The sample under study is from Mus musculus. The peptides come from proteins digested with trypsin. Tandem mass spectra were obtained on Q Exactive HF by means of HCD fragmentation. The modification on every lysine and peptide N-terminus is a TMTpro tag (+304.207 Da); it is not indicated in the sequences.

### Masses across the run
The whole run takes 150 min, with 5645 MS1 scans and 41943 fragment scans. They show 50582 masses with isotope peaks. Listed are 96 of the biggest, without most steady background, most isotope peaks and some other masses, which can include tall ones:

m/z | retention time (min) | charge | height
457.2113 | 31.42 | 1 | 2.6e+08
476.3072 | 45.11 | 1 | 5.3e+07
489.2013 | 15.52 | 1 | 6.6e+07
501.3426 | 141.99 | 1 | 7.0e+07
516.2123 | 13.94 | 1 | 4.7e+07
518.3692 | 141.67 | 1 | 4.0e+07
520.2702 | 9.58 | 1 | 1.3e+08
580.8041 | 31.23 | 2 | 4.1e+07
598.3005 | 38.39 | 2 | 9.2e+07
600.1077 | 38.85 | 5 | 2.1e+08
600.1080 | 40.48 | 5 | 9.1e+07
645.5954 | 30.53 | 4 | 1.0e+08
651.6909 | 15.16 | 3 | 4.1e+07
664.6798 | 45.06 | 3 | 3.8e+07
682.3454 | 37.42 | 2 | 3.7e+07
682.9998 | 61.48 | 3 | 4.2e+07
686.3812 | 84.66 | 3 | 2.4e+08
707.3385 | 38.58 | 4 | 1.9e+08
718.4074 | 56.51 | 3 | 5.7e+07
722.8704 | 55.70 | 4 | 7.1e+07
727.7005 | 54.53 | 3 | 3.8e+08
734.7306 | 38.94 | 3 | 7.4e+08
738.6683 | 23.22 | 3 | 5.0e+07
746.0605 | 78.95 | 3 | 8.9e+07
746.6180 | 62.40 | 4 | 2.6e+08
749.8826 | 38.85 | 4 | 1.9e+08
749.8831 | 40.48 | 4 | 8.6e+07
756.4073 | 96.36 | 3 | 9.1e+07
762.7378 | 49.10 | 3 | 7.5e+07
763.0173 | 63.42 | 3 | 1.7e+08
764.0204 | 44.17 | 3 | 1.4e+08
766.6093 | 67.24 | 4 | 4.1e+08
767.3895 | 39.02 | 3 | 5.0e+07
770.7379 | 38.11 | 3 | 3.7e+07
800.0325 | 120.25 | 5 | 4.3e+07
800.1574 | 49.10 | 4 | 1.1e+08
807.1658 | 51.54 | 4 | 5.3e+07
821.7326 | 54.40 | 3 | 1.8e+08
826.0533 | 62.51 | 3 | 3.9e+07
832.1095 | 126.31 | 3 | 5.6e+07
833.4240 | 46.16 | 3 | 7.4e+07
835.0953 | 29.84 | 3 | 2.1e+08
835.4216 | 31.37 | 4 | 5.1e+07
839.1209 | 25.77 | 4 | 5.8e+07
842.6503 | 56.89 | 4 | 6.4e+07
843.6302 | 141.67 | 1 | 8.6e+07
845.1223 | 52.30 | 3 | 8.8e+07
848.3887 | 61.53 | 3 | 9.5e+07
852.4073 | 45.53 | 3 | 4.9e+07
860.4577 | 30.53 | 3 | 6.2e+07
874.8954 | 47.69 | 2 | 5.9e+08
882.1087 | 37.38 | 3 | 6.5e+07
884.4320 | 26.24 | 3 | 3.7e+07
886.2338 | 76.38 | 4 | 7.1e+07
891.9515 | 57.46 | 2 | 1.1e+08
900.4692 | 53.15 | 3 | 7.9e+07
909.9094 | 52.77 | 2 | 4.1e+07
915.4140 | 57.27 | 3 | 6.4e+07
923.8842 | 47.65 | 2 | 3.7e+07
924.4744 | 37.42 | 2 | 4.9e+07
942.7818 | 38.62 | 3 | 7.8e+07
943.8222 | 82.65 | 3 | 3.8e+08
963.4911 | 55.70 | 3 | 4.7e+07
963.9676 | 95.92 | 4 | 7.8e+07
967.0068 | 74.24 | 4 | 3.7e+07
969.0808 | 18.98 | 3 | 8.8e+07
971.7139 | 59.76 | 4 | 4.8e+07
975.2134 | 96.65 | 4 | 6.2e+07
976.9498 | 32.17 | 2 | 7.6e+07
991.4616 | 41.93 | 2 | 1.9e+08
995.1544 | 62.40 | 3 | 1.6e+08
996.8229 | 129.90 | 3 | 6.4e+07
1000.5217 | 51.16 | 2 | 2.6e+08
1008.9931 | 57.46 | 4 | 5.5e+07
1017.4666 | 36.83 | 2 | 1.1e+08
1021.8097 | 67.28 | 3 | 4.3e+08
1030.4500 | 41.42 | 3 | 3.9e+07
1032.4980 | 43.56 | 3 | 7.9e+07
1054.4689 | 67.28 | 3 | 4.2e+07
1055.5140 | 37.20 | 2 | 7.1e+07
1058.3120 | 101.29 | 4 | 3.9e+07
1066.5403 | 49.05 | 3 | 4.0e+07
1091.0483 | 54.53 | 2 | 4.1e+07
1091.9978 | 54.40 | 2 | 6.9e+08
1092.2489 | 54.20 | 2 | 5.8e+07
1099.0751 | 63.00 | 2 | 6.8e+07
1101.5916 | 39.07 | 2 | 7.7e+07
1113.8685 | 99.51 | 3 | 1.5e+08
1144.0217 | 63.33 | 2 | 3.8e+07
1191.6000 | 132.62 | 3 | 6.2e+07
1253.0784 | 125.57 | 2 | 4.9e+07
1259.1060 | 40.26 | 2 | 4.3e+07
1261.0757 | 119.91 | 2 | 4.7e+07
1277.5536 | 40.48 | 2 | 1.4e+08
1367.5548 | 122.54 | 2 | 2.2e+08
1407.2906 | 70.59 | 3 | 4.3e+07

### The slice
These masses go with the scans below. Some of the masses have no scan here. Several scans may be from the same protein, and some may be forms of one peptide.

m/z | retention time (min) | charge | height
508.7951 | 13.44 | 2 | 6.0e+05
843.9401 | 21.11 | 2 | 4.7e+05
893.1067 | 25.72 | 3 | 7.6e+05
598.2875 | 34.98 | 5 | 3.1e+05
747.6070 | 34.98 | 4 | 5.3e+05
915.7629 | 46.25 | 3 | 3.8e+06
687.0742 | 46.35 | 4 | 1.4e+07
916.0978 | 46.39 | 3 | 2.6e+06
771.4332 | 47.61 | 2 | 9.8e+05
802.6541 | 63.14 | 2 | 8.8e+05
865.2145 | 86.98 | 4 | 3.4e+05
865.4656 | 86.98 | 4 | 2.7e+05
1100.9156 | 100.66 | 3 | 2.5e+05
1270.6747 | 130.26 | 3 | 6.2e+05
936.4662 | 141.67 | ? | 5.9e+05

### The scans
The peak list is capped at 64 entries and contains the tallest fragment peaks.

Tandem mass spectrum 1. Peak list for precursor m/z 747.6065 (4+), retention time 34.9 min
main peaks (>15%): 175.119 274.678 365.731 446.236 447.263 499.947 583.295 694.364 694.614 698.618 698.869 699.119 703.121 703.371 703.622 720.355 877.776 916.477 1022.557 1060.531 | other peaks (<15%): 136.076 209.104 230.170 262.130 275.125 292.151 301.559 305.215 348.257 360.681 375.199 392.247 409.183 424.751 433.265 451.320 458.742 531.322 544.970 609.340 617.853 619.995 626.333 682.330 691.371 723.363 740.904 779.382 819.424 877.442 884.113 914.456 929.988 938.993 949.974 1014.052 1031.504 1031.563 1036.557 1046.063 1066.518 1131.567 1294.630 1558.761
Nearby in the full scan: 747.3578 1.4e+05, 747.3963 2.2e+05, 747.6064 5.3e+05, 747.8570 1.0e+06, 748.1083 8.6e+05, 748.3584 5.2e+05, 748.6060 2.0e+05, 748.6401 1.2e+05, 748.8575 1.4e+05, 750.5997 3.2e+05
Annotation: 136.076 -> immonium Y, 175.119 -> y_1+, 209.104 -> int HA, 274.678 -> b_2++, 275.125 -> int HH, 292.151 -> y_5++, 305.215 -> intact tag, 360.681 -> y_6++, 365.731 -> b_4-H3PO4++, 375.199 -> y_3+, 392.247 -> b_1+, 409.183 -> int HAAE, 446.236 -> y_4+, 447.263 -> b_5-H3PO4++, 458.742 -> y_8++, 531.322 -> b_2-NH3+, 583.295 -> y_5+, 617.853 -> b_9-H3PO4++, 682.330 -> y_13-H3PO4++, 720.355 -> y_6+, 779.382 -> y_15-H3PO4++, 819.424 -> y_7+, 914.456 -> y_18-H3PO4++, 916.477 -> y_8+, 949.974 -> y_19-H3PO4++, 1031.504 -> y_20-H3PO4++, 1060.531 -> y_10+, 1131.567 -> y_11+, 1294.630 -> y_12+
Putative peptide: SRLS[Phospho]YAGGRPPS[Phospho]YAGSPVHHAAER
Match confidence: 0.99
Close rivals: none close
From: SRC kinase signaling inhibitor 1 (Srcin1, Q9QWI6)

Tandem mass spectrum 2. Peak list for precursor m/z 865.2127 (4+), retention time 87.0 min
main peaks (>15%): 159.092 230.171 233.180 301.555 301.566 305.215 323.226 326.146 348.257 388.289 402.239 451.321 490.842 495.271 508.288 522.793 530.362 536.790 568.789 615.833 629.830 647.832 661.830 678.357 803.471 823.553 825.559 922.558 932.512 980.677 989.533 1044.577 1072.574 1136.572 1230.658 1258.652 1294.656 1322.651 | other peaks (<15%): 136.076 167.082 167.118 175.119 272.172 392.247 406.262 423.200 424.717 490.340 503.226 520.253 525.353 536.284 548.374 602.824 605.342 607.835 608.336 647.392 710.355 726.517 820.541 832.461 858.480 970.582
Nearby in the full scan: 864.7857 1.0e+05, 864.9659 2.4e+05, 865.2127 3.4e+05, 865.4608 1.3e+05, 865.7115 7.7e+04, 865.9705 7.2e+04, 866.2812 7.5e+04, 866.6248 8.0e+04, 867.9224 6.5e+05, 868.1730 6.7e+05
Annotation: 159.092 -> immonium W, 305.215 -> intact tag, 326.146 -> int PNN, 402.239 -> b_4++, 423.200 -> int PPNN, 451.321 -> y_1+, 490.842 -> y_3++, 495.271 -> b_6++, 520.253 -> int PPPNN, 525.353 -> y_4-H3PO4++, 536.284 -> int PPNNL, 568.789 -> b_7++, 661.830 -> b_8++, 710.355 -> b_9++, 803.471 -> b_4+, 932.512 -> b_5+, 970.582 -> y_12-H3PO4++, 980.677 -> y_3+, 989.533 -> b_6+, 1072.574 -> b_7-CH4SO+, 1136.572 -> b_7+, 1258.652 -> b_8-CH4SO+, 1294.656 -> a_8+, 1322.651 -> b_8+
Putative peptide: RQVDEGM[Oxidation]WPPPNNLLNQS[Phospho]PKK selected as M+1
Match confidence: 0.75
Close rivals: none close
From: SRC kinase signaling inhibitor 1 (Srcin1, Q9QWI6), if the peptide is right

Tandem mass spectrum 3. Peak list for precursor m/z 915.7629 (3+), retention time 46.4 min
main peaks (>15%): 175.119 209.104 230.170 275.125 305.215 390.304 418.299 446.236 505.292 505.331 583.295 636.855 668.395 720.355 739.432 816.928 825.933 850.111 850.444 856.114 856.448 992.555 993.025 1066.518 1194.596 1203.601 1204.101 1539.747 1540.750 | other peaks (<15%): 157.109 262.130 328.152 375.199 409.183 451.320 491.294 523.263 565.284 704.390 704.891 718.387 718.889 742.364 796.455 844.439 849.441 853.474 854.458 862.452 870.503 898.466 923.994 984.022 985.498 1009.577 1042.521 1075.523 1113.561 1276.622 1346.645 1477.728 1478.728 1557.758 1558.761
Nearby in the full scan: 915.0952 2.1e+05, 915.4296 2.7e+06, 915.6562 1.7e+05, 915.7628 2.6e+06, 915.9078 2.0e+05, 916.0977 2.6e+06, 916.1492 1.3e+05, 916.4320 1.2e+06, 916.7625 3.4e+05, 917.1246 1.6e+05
Annotation: 157.109 -> y_1-H2O+, 175.119 -> y_1+, 209.104 -> int HA, 275.125 -> int HH, 305.215 -> intact tag, 375.199 -> y_3+, 390.304 -> a_1+, 409.183 -> int HAAE, 418.299 -> b_1+, 446.236 -> y_4+, 505.292 -> b_7++, 505.331 -> b_2+, 565.284 -> y_5-H2O+, 583.295 -> y_5+, 636.855 -> b_10-H3PO4++, 668.395 -> b_3+, 718.387 -> b_11-H3PO4++, 718.889 -> b_11-H3PO4++ iso1, 720.355 -> y_6+, 739.432 -> b_4+, 796.455 -> b_5+, 853.474 -> b_6+, 898.466 -> y_8-H2O+, 985.498 -> y_9-H3PO4+, 992.555 -> b_7-NH3+, 1009.577 -> b_7+, 1042.521 -> y_10-H3PO4+, 1113.561 -> y_11-H3PO4+, 1276.622 -> y_12-H3PO4+
Putative peptide: LSYAGGRPPS[Phospho]YAGS[Phospho]PVHHAAER selected as M+1
Match confidence: 0.99
Close rivals: none close
From: SRC kinase signaling inhibitor 1 (Srcin1, Q9QWI6)

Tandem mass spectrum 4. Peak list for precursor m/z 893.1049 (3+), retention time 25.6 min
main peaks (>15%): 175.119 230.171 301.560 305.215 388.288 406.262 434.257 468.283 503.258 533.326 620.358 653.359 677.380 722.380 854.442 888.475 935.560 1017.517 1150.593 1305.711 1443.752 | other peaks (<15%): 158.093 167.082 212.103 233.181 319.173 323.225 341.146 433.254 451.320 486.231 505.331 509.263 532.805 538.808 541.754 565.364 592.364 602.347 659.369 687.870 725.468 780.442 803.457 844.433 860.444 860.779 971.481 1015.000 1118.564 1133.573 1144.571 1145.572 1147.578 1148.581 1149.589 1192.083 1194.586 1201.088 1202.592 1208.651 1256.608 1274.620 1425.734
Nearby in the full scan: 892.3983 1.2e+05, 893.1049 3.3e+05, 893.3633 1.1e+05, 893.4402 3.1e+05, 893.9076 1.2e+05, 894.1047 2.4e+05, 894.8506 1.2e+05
Annotation: 158.093 -> y_1-NH3+, 175.119 -> y_1+, 212.103 -> int PN, 305.215 -> intact tag, 319.173 -> y_3+, 341.146 -> int PNE, 406.262 -> a_1+, 434.257 -> b_1+, 468.283 -> y_6++, 486.231 -> y_5-NH3+, 503.258 -> y_5+, 505.331 -> a_2+, 532.805 -> y_7++, 533.326 -> b_2+, 592.364 -> a_3+, 602.347 -> b_3-H2O+, 620.358 -> b_3+, 653.359 -> y_10++, 659.369 -> b_4-H2O+, 677.380 -> b_4+, 687.870 -> y_11-H3PO4++, 803.457 -> int PGSEK, 860.444 -> prec-H3PO4+++, 860.779 -> prec-H3PO4+++ iso1, 888.475 -> b_6+, 935.560 -> y_6+, 1017.517 -> b_7+, 1118.564 -> b_8+, 1208.651 -> y_9+, 1274.620 -> b_10-H3PO4+, 1305.711 -> y_10+
Putative peptide: EVSGPNETSS[Phospho]PGSEKPSGSR
Match confidence: 0.98
Close rivals: none close
From: SRC kinase signaling inhibitor 1 (Srcin1, Q9QWI6)

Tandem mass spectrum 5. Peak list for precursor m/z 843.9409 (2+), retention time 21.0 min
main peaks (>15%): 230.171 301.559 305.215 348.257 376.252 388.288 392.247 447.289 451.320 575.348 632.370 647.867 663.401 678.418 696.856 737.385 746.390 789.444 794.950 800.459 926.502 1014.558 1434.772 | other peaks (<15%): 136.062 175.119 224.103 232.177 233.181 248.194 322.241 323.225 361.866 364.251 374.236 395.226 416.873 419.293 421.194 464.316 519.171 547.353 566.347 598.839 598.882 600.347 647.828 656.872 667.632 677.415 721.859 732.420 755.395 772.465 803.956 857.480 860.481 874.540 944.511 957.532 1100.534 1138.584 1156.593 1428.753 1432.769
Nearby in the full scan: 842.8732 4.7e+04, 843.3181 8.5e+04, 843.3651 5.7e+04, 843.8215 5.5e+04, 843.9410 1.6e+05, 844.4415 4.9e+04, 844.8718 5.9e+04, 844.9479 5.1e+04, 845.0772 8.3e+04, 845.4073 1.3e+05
Annotation: 305.215 -> intact tag, 348.257 -> a_1+, 376.252 -> b_1+, 395.226 -> y_5-H3PO4++, 419.293 -> a_2+, 447.289 -> b_2+, 451.320 -> y_1+, 547.353 -> a_3+, 566.347 -> y_2+, 575.348 -> b_3+, 632.370 -> b_4+, 663.401 -> y_3+, 732.420 -> y_4-H3PO4+, 772.465 -> a_6+, 789.444 -> y_5-H3PO4+, 794.950 -> prec-H3PO4++, 800.459 -> b_6+, 857.480 -> b_7+, 860.481 -> y_6-H3PO4+, 926.502 -> b_8-H3PO4+, 957.532 -> y_7-H3PO4+, 1014.558 -> y_8-H3PO4+, 1138.584 -> b_10-H3PO4+
Putative peptide: AAQGPAGS[Phospho]PDK
Match confidence: 0.99
Close rivals: none close
From: SRC kinase signaling inhibitor 1 (Srcin1, Q9QWI6)

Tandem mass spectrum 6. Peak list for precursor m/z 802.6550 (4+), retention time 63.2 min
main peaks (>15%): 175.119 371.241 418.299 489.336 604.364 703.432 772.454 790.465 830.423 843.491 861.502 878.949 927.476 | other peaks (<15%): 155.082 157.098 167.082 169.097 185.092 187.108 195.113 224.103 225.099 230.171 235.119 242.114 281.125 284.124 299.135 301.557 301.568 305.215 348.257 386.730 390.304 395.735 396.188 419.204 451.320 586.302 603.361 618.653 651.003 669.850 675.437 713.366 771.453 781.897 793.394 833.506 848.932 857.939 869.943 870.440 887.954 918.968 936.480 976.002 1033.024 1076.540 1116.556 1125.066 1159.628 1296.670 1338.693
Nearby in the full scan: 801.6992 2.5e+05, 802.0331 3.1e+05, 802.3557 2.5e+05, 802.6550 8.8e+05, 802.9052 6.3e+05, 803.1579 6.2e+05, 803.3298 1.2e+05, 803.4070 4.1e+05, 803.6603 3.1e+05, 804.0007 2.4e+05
Annotation: 155.082 -> int GP, 157.098 -> int PS-CO, 167.082 -> int PS-H2O, 169.097 -> int AP, 175.119 -> y_1+, 185.092 -> int PS, 187.108 -> int VS, 195.113 -> int PP, 224.103 -> int PSG-H2O, 225.099 -> int HS, 235.119 -> int PH, 242.114 -> int PSG, 299.135 -> int PSGG, 305.215 -> intact tag, 371.241 -> y_3+, 390.304 -> a_1+, 396.188 -> int PSGGP, 418.299 -> b_1+, 419.204 -> int PPHS, 489.336 -> b_2+, 604.364 -> b_3+, 669.850 -> y_13-H3PO4++, 675.437 -> a_4+, 703.432 -> b_4+, 713.366 -> y_14-H3PO4++, 772.454 -> b_5-H2O+, 781.897 -> y_15-H3PO4++, 790.465 -> b_5+, 830.423 -> y_16-H3PO4++, 833.506 -> a_6+, 843.491 -> b_6-H2O+, 861.502 -> b_6+, 878.949 -> y_17-H3PO4++, 927.476 -> y_18-H3PO4++, 976.002 -> y_19-H3PO4++, 1033.024 -> y_21-H3PO4++, 1076.540 -> y_22-H3PO4++, 1125.066 -> y_23-H3PO4++, 1159.628 -> b_10+, 1338.693 -> y_13-H3PO4+
Putative peptide: LADVSAPSGGPPPPHSPYSGPPSRGS[Phospho]PVR
Match confidence: 0.75
Close rivals: LADVSAPSGGPPPPHSPYSGPPS[Phospho]RGSPVR, 0.15; LADVSAPSGGPPPPHSPYS[Phospho]GPPSRGSPVR, 0.10
From: SRC kinase signaling inhibitor 1 (Srcin1, Q9QWI6)

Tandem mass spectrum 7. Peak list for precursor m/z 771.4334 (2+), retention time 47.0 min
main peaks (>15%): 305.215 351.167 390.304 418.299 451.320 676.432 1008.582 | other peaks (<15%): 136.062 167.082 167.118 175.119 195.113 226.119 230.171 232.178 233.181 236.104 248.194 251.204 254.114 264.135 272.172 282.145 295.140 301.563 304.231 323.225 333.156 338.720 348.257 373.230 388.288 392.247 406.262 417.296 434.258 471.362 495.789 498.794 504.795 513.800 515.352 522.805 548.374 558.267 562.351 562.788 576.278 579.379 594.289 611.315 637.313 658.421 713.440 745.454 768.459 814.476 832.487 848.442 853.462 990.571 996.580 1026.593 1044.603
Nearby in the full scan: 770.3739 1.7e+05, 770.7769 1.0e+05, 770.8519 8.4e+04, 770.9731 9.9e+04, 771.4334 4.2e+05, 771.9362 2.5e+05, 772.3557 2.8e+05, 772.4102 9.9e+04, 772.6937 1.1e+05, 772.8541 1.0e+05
Annotation: 167.118 -> int PP-CO, 195.113 -> int PP, 226.119 -> int PQ, 264.135 -> int PPS-H2O, 282.145 -> int PPS, 305.215 -> intact tag, 373.230 -> y_4-H3PO4++, 390.304 -> a_1+, 418.299 -> b_1+, 451.320 -> y_1+, 513.800 -> y_7-H3PO4++, 515.352 -> b_2+, 562.351 -> y_2-NH3+, 562.788 -> y_7++, 579.379 -> y_2+, 658.421 -> y_3-H2O+, 676.432 -> y_3+, 745.454 -> y_4-H3PO4+, 768.459 -> b_5-H3PO4+, 832.487 -> y_5-H3PO4+, 1026.593 -> y_7-H3PO4+
Putative peptide: LPPSS[Phospho]PQK
Match confidence: 0.98
Close rivals: none close
From: SRC kinase signaling inhibitor 1 (Srcin1, Q9QWI6)

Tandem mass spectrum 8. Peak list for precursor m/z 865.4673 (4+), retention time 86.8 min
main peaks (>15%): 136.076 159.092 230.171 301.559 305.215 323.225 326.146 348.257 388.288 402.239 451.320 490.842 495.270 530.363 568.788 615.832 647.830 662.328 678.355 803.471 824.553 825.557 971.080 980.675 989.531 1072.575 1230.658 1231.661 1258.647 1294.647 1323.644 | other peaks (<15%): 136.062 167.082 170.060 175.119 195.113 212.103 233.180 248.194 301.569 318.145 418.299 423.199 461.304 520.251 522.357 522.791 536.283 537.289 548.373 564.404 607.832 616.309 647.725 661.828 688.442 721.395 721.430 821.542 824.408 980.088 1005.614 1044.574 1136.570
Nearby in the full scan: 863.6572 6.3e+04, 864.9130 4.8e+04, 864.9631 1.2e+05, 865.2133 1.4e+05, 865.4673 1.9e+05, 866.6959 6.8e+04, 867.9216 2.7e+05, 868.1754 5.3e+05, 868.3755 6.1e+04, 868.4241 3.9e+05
Annotation: 159.092 -> immonium W, 305.215 -> intact tag, 326.146 -> int PNN, 402.239 -> b_4++, 423.199 -> int PPNN, 451.320 -> y_1+, 490.842 -> y_3++, 495.270 -> b_6++, 520.251 -> int PPPNN, 536.283 -> int PPNNL, 537.289 -> int PPNNL iso1, 568.788 -> b_7++, 661.828 -> b_8++, 662.328 -> b_8++ iso1, 688.442 -> b_3+, 803.471 -> b_4+, 980.675 -> y_3+, 989.531 -> b_6+, 1072.575 -> b_7-CH4SO+, 1136.570 -> b_7+, 1258.647 -> b_8-CH4SO+
Putative peptide: RQVDEGM[Oxidation]WPPPNNLLNQS[Phospho]PKK selected as M+2
Match confidence: 0.75
Close rivals: none close
From: SRC kinase signaling inhibitor 1 (Srcin1, Q9QWI6), if the peptide is right

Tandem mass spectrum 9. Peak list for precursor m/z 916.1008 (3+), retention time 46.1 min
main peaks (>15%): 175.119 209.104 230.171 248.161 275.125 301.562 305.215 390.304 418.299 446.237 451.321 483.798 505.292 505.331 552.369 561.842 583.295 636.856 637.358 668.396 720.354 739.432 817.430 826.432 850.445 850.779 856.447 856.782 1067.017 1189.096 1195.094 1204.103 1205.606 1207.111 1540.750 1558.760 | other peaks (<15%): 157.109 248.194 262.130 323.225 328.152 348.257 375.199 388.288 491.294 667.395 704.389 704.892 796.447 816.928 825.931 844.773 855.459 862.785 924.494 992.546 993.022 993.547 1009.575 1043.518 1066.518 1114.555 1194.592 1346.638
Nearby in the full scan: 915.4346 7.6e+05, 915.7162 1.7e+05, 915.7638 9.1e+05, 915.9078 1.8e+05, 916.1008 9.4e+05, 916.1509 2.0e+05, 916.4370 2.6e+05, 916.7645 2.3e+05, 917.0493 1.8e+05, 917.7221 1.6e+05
Annotation: 157.109 -> y_1-H2O+, 175.119 -> y_1+, 305.215 -> intact tag, 375.199 -> y_3+, 390.304 -> a_1+, 418.299 -> b_1+, 446.237 -> y_4+, 505.292 -> b_7++, 505.331 -> b_2+, 583.295 -> y_5+, 636.856 -> b_10-H3PO4++, 637.358 -> b_10-H3PO4++ iso1, 668.396 -> b_3+, 720.354 -> y_6+, 739.432 -> b_4+, 796.447 -> b_5+, 992.546 -> b_7-NH3+, 993.547 -> b_7-NH3+ iso1, 1009.575 -> b_7+
Putative peptide: LSYAGGRPPS[Phospho]Y[Phospho]AGSPVHHAAER selected as M+2
Match confidence: 0.65
Close rivals: LSYAGGRPPS[Phospho]YAGS[Phospho]PVHHAAER selected as M+2, 0.30
From: SRC kinase signaling inhibitor 1 (Srcin1, Q9QWI6)

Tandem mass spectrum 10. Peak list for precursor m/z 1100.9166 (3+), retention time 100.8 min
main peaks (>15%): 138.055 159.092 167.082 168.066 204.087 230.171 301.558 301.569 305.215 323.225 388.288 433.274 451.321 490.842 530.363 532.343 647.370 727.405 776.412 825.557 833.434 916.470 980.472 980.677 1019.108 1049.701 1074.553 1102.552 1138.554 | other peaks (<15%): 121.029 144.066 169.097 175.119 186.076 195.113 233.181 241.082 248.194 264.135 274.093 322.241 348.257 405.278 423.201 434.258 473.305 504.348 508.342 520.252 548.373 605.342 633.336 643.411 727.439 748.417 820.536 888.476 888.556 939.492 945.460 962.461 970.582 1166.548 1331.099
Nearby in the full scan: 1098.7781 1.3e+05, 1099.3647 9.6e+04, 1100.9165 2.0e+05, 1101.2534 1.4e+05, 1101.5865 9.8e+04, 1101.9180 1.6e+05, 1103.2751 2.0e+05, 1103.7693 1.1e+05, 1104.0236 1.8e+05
Annotation: 159.092 -> immonium W, 305.215 -> intact tag, 405.278 -> a_1+, 423.201 -> int PPNN, 433.274 -> b_1+, 451.321 -> y_1+, 490.842 -> y_3++, 504.348 -> a_2+, 520.252 -> int PPPNN, 532.343 -> b_2+, 633.336 -> int PPPNNL, 647.370 -> b_3+, 748.417 -> a_4+, 776.412 -> b_4+, 833.434 -> b_5+, 916.470 -> b_6-CH4SO+, 962.461 -> b_6-H2O+, 970.582 -> y_12-H3PO4++, 980.472 -> b_6+, 980.677 -> y_3+, 1019.108 -> y_13-H3PO4++, 1049.701 -> y_4-H3PO4+, 1102.552 -> b_7-CH4SO+, 1138.554 -> a_7+, 1166.548 -> b_7+
Putative peptide: QVDEGM[Oxidation]WPPPNNLLNQS[Phospho]PKK
Match confidence: 0.99
Close rivals: none close
From: SRC kinase signaling inhibitor 1 (Srcin1, Q9QWI6)

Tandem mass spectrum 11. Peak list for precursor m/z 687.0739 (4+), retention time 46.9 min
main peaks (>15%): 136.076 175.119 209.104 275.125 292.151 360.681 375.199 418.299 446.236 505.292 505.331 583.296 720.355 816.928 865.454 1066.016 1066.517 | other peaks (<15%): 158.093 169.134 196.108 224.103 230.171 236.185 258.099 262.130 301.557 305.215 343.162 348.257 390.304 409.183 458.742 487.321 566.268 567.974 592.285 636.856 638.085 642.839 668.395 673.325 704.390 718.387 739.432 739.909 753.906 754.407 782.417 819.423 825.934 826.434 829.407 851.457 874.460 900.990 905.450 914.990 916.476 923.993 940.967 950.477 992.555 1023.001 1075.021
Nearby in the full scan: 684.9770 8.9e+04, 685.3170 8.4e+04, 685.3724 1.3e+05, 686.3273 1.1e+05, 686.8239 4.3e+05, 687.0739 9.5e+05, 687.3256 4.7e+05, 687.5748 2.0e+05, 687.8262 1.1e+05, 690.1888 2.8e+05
Annotation: 136.076 -> immonium Y, 158.093 -> y_1-NH3+, 175.119 -> y_1+, 209.104 -> int HA, 275.125 -> int HH, 292.151 -> y_5++, 305.215 -> intact tag, 360.681 -> y_6++, 375.199 -> y_3+, 390.304 -> a_1+, 409.183 -> int HAAE, 418.299 -> b_1+, 446.236 -> y_4+, 458.742 -> y_8++, 487.321 -> b_2-H2O+, 505.292 -> b_7++, 505.331 -> b_2+, 566.268 -> y_5-NH3+, 583.296 -> y_5+, 636.856 -> b_10-H3PO4++, 668.395 -> b_3+, 718.387 -> b_11-H3PO4++, 720.355 -> y_6+, 739.432 -> b_4+, 753.906 -> b_12-H3PO4++, 754.407 -> b_12-H3PO4++ iso1, 782.417 -> b_13-H3PO4++, 819.423 -> y_7+, 916.476 -> y_8+, 992.555 -> b_7-NH3+
Putative peptide: LSYAGGRPPS[Phospho]YAGS[Phospho]PVHHAAER selected as M+1
Match confidence: 0.95
Close rivals: none close
From: SRC kinase signaling inhibitor 1 (Srcin1, Q9QWI6)

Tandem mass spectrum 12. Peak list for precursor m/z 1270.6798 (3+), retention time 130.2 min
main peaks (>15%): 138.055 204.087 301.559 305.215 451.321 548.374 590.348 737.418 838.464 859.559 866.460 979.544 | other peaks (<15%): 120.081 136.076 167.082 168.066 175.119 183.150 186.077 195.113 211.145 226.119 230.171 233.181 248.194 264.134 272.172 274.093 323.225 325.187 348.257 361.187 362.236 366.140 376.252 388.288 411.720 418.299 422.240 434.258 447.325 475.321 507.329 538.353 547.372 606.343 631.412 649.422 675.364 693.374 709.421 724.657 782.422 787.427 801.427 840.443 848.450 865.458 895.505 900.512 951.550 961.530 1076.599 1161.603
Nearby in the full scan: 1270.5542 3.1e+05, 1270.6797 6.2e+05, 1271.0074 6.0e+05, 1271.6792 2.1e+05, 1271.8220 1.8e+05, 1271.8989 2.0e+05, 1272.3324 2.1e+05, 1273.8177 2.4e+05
Annotation: 120.081 -> immonium F, 183.150 -> int IP-CO, 195.113 -> int PP, 211.145 -> int IP, 226.119 -> int GPA, 305.215 -> intact tag, 325.187 -> int PLN, 362.236 -> b_1+, 422.240 -> int PPLN, 447.325 -> a_2+, 451.321 -> y_1+, 475.321 -> b_2+, 548.374 -> y_2+, 590.348 -> b_3+, 631.412 -> y_3-H2O+, 649.422 -> y_3+, 709.421 -> a_4+, 737.418 -> b_4+, 838.464 -> a_5+, 848.450 -> b_5-H2O+, 859.559 -> y_5+, 866.460 -> b_5+, 951.550 -> a_6+, 961.530 -> b_6-H2O+, 979.544 -> b_6+, 1076.599 -> b_7+
Putative peptide: GLDFEIPPPSPPLNLHELSGPAEGT[Phospho]PLTPK selected as M+1
Match confidence: 0.80
Close rivals: GLDFEIPPPS[Phospho]PPLNLHELSGPAEGTPLTPK selected as M+1, 0.05
From: SRC kinase signaling inhibitor 1 (Srcin1, Q9QWI6)

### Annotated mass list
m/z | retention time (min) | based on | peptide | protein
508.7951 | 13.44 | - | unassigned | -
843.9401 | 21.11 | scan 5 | AAQGPAGS[Phospho]PDK | Srcin1
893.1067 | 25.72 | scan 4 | EVSGPNETSS[Phospho]PGSEKPSGSR | Srcin1
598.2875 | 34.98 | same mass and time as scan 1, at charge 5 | SRLS[Phospho]YAGGRPPS[Phospho]YAGSPVHHAAER | Srcin1
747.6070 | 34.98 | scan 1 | SRLS[Phospho]YAGGRPPS[Phospho]YAGSPVHHAAER | Srcin1
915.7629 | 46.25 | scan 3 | LSYAGGRPPS[Phospho]YAGS[Phospho]PVHHAAER selected as M+1 | Srcin1
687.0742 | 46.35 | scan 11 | LSYAGGRPPS[Phospho]YAGS[Phospho]PVHHAAER selected as M+1 | Srcin1
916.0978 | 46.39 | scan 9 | LSYAGGRPPS[Phospho]Y[Phospho]AGSPVHHAAER selected as M+2 (site uncertain) | Srcin1
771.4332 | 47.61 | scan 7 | LPPSS[Phospho]PQK | Srcin1
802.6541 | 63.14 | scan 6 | LADVSAPSGGPPPPHSPYSGPPSRGS[Phospho]PVR (site uncertain) | Srcin1
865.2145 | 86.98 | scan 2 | RQVDEGM[Oxidation]WPPPNNLLNQS[Phospho]PKK selected as M+1 (uncertain) | Srcin1, if the peptide is right
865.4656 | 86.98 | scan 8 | RQVDEGM[Oxidation]WPPPNNLLNQS[Phospho]PKK selected as M+2 (uncertain) | Srcin1, if the peptide is right
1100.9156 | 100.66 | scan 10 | QVDEGM[Oxidation]WPPPNNLLNQS[Phospho]PKK | Srcin1
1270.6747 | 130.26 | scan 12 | GLDFEIPPPSPPLNLHELSGPAEGT[Phospho]PLTPK selected as M+1 (site uncertain) | Srcin1
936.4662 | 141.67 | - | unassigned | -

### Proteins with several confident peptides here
- Scans 1, 3, 4, 5, 6, 7, 9, 10, 11 and 12: 8 peptides of SRC kinase signaling inhibitor 1 (Srcin1, Q9QWI6). These scans cover residues 396-419, 536-572, 895-914, 924-953, 1178-1188 and 1213-1232 of its 1250 residues. Scans 2 and 8 may belong here too.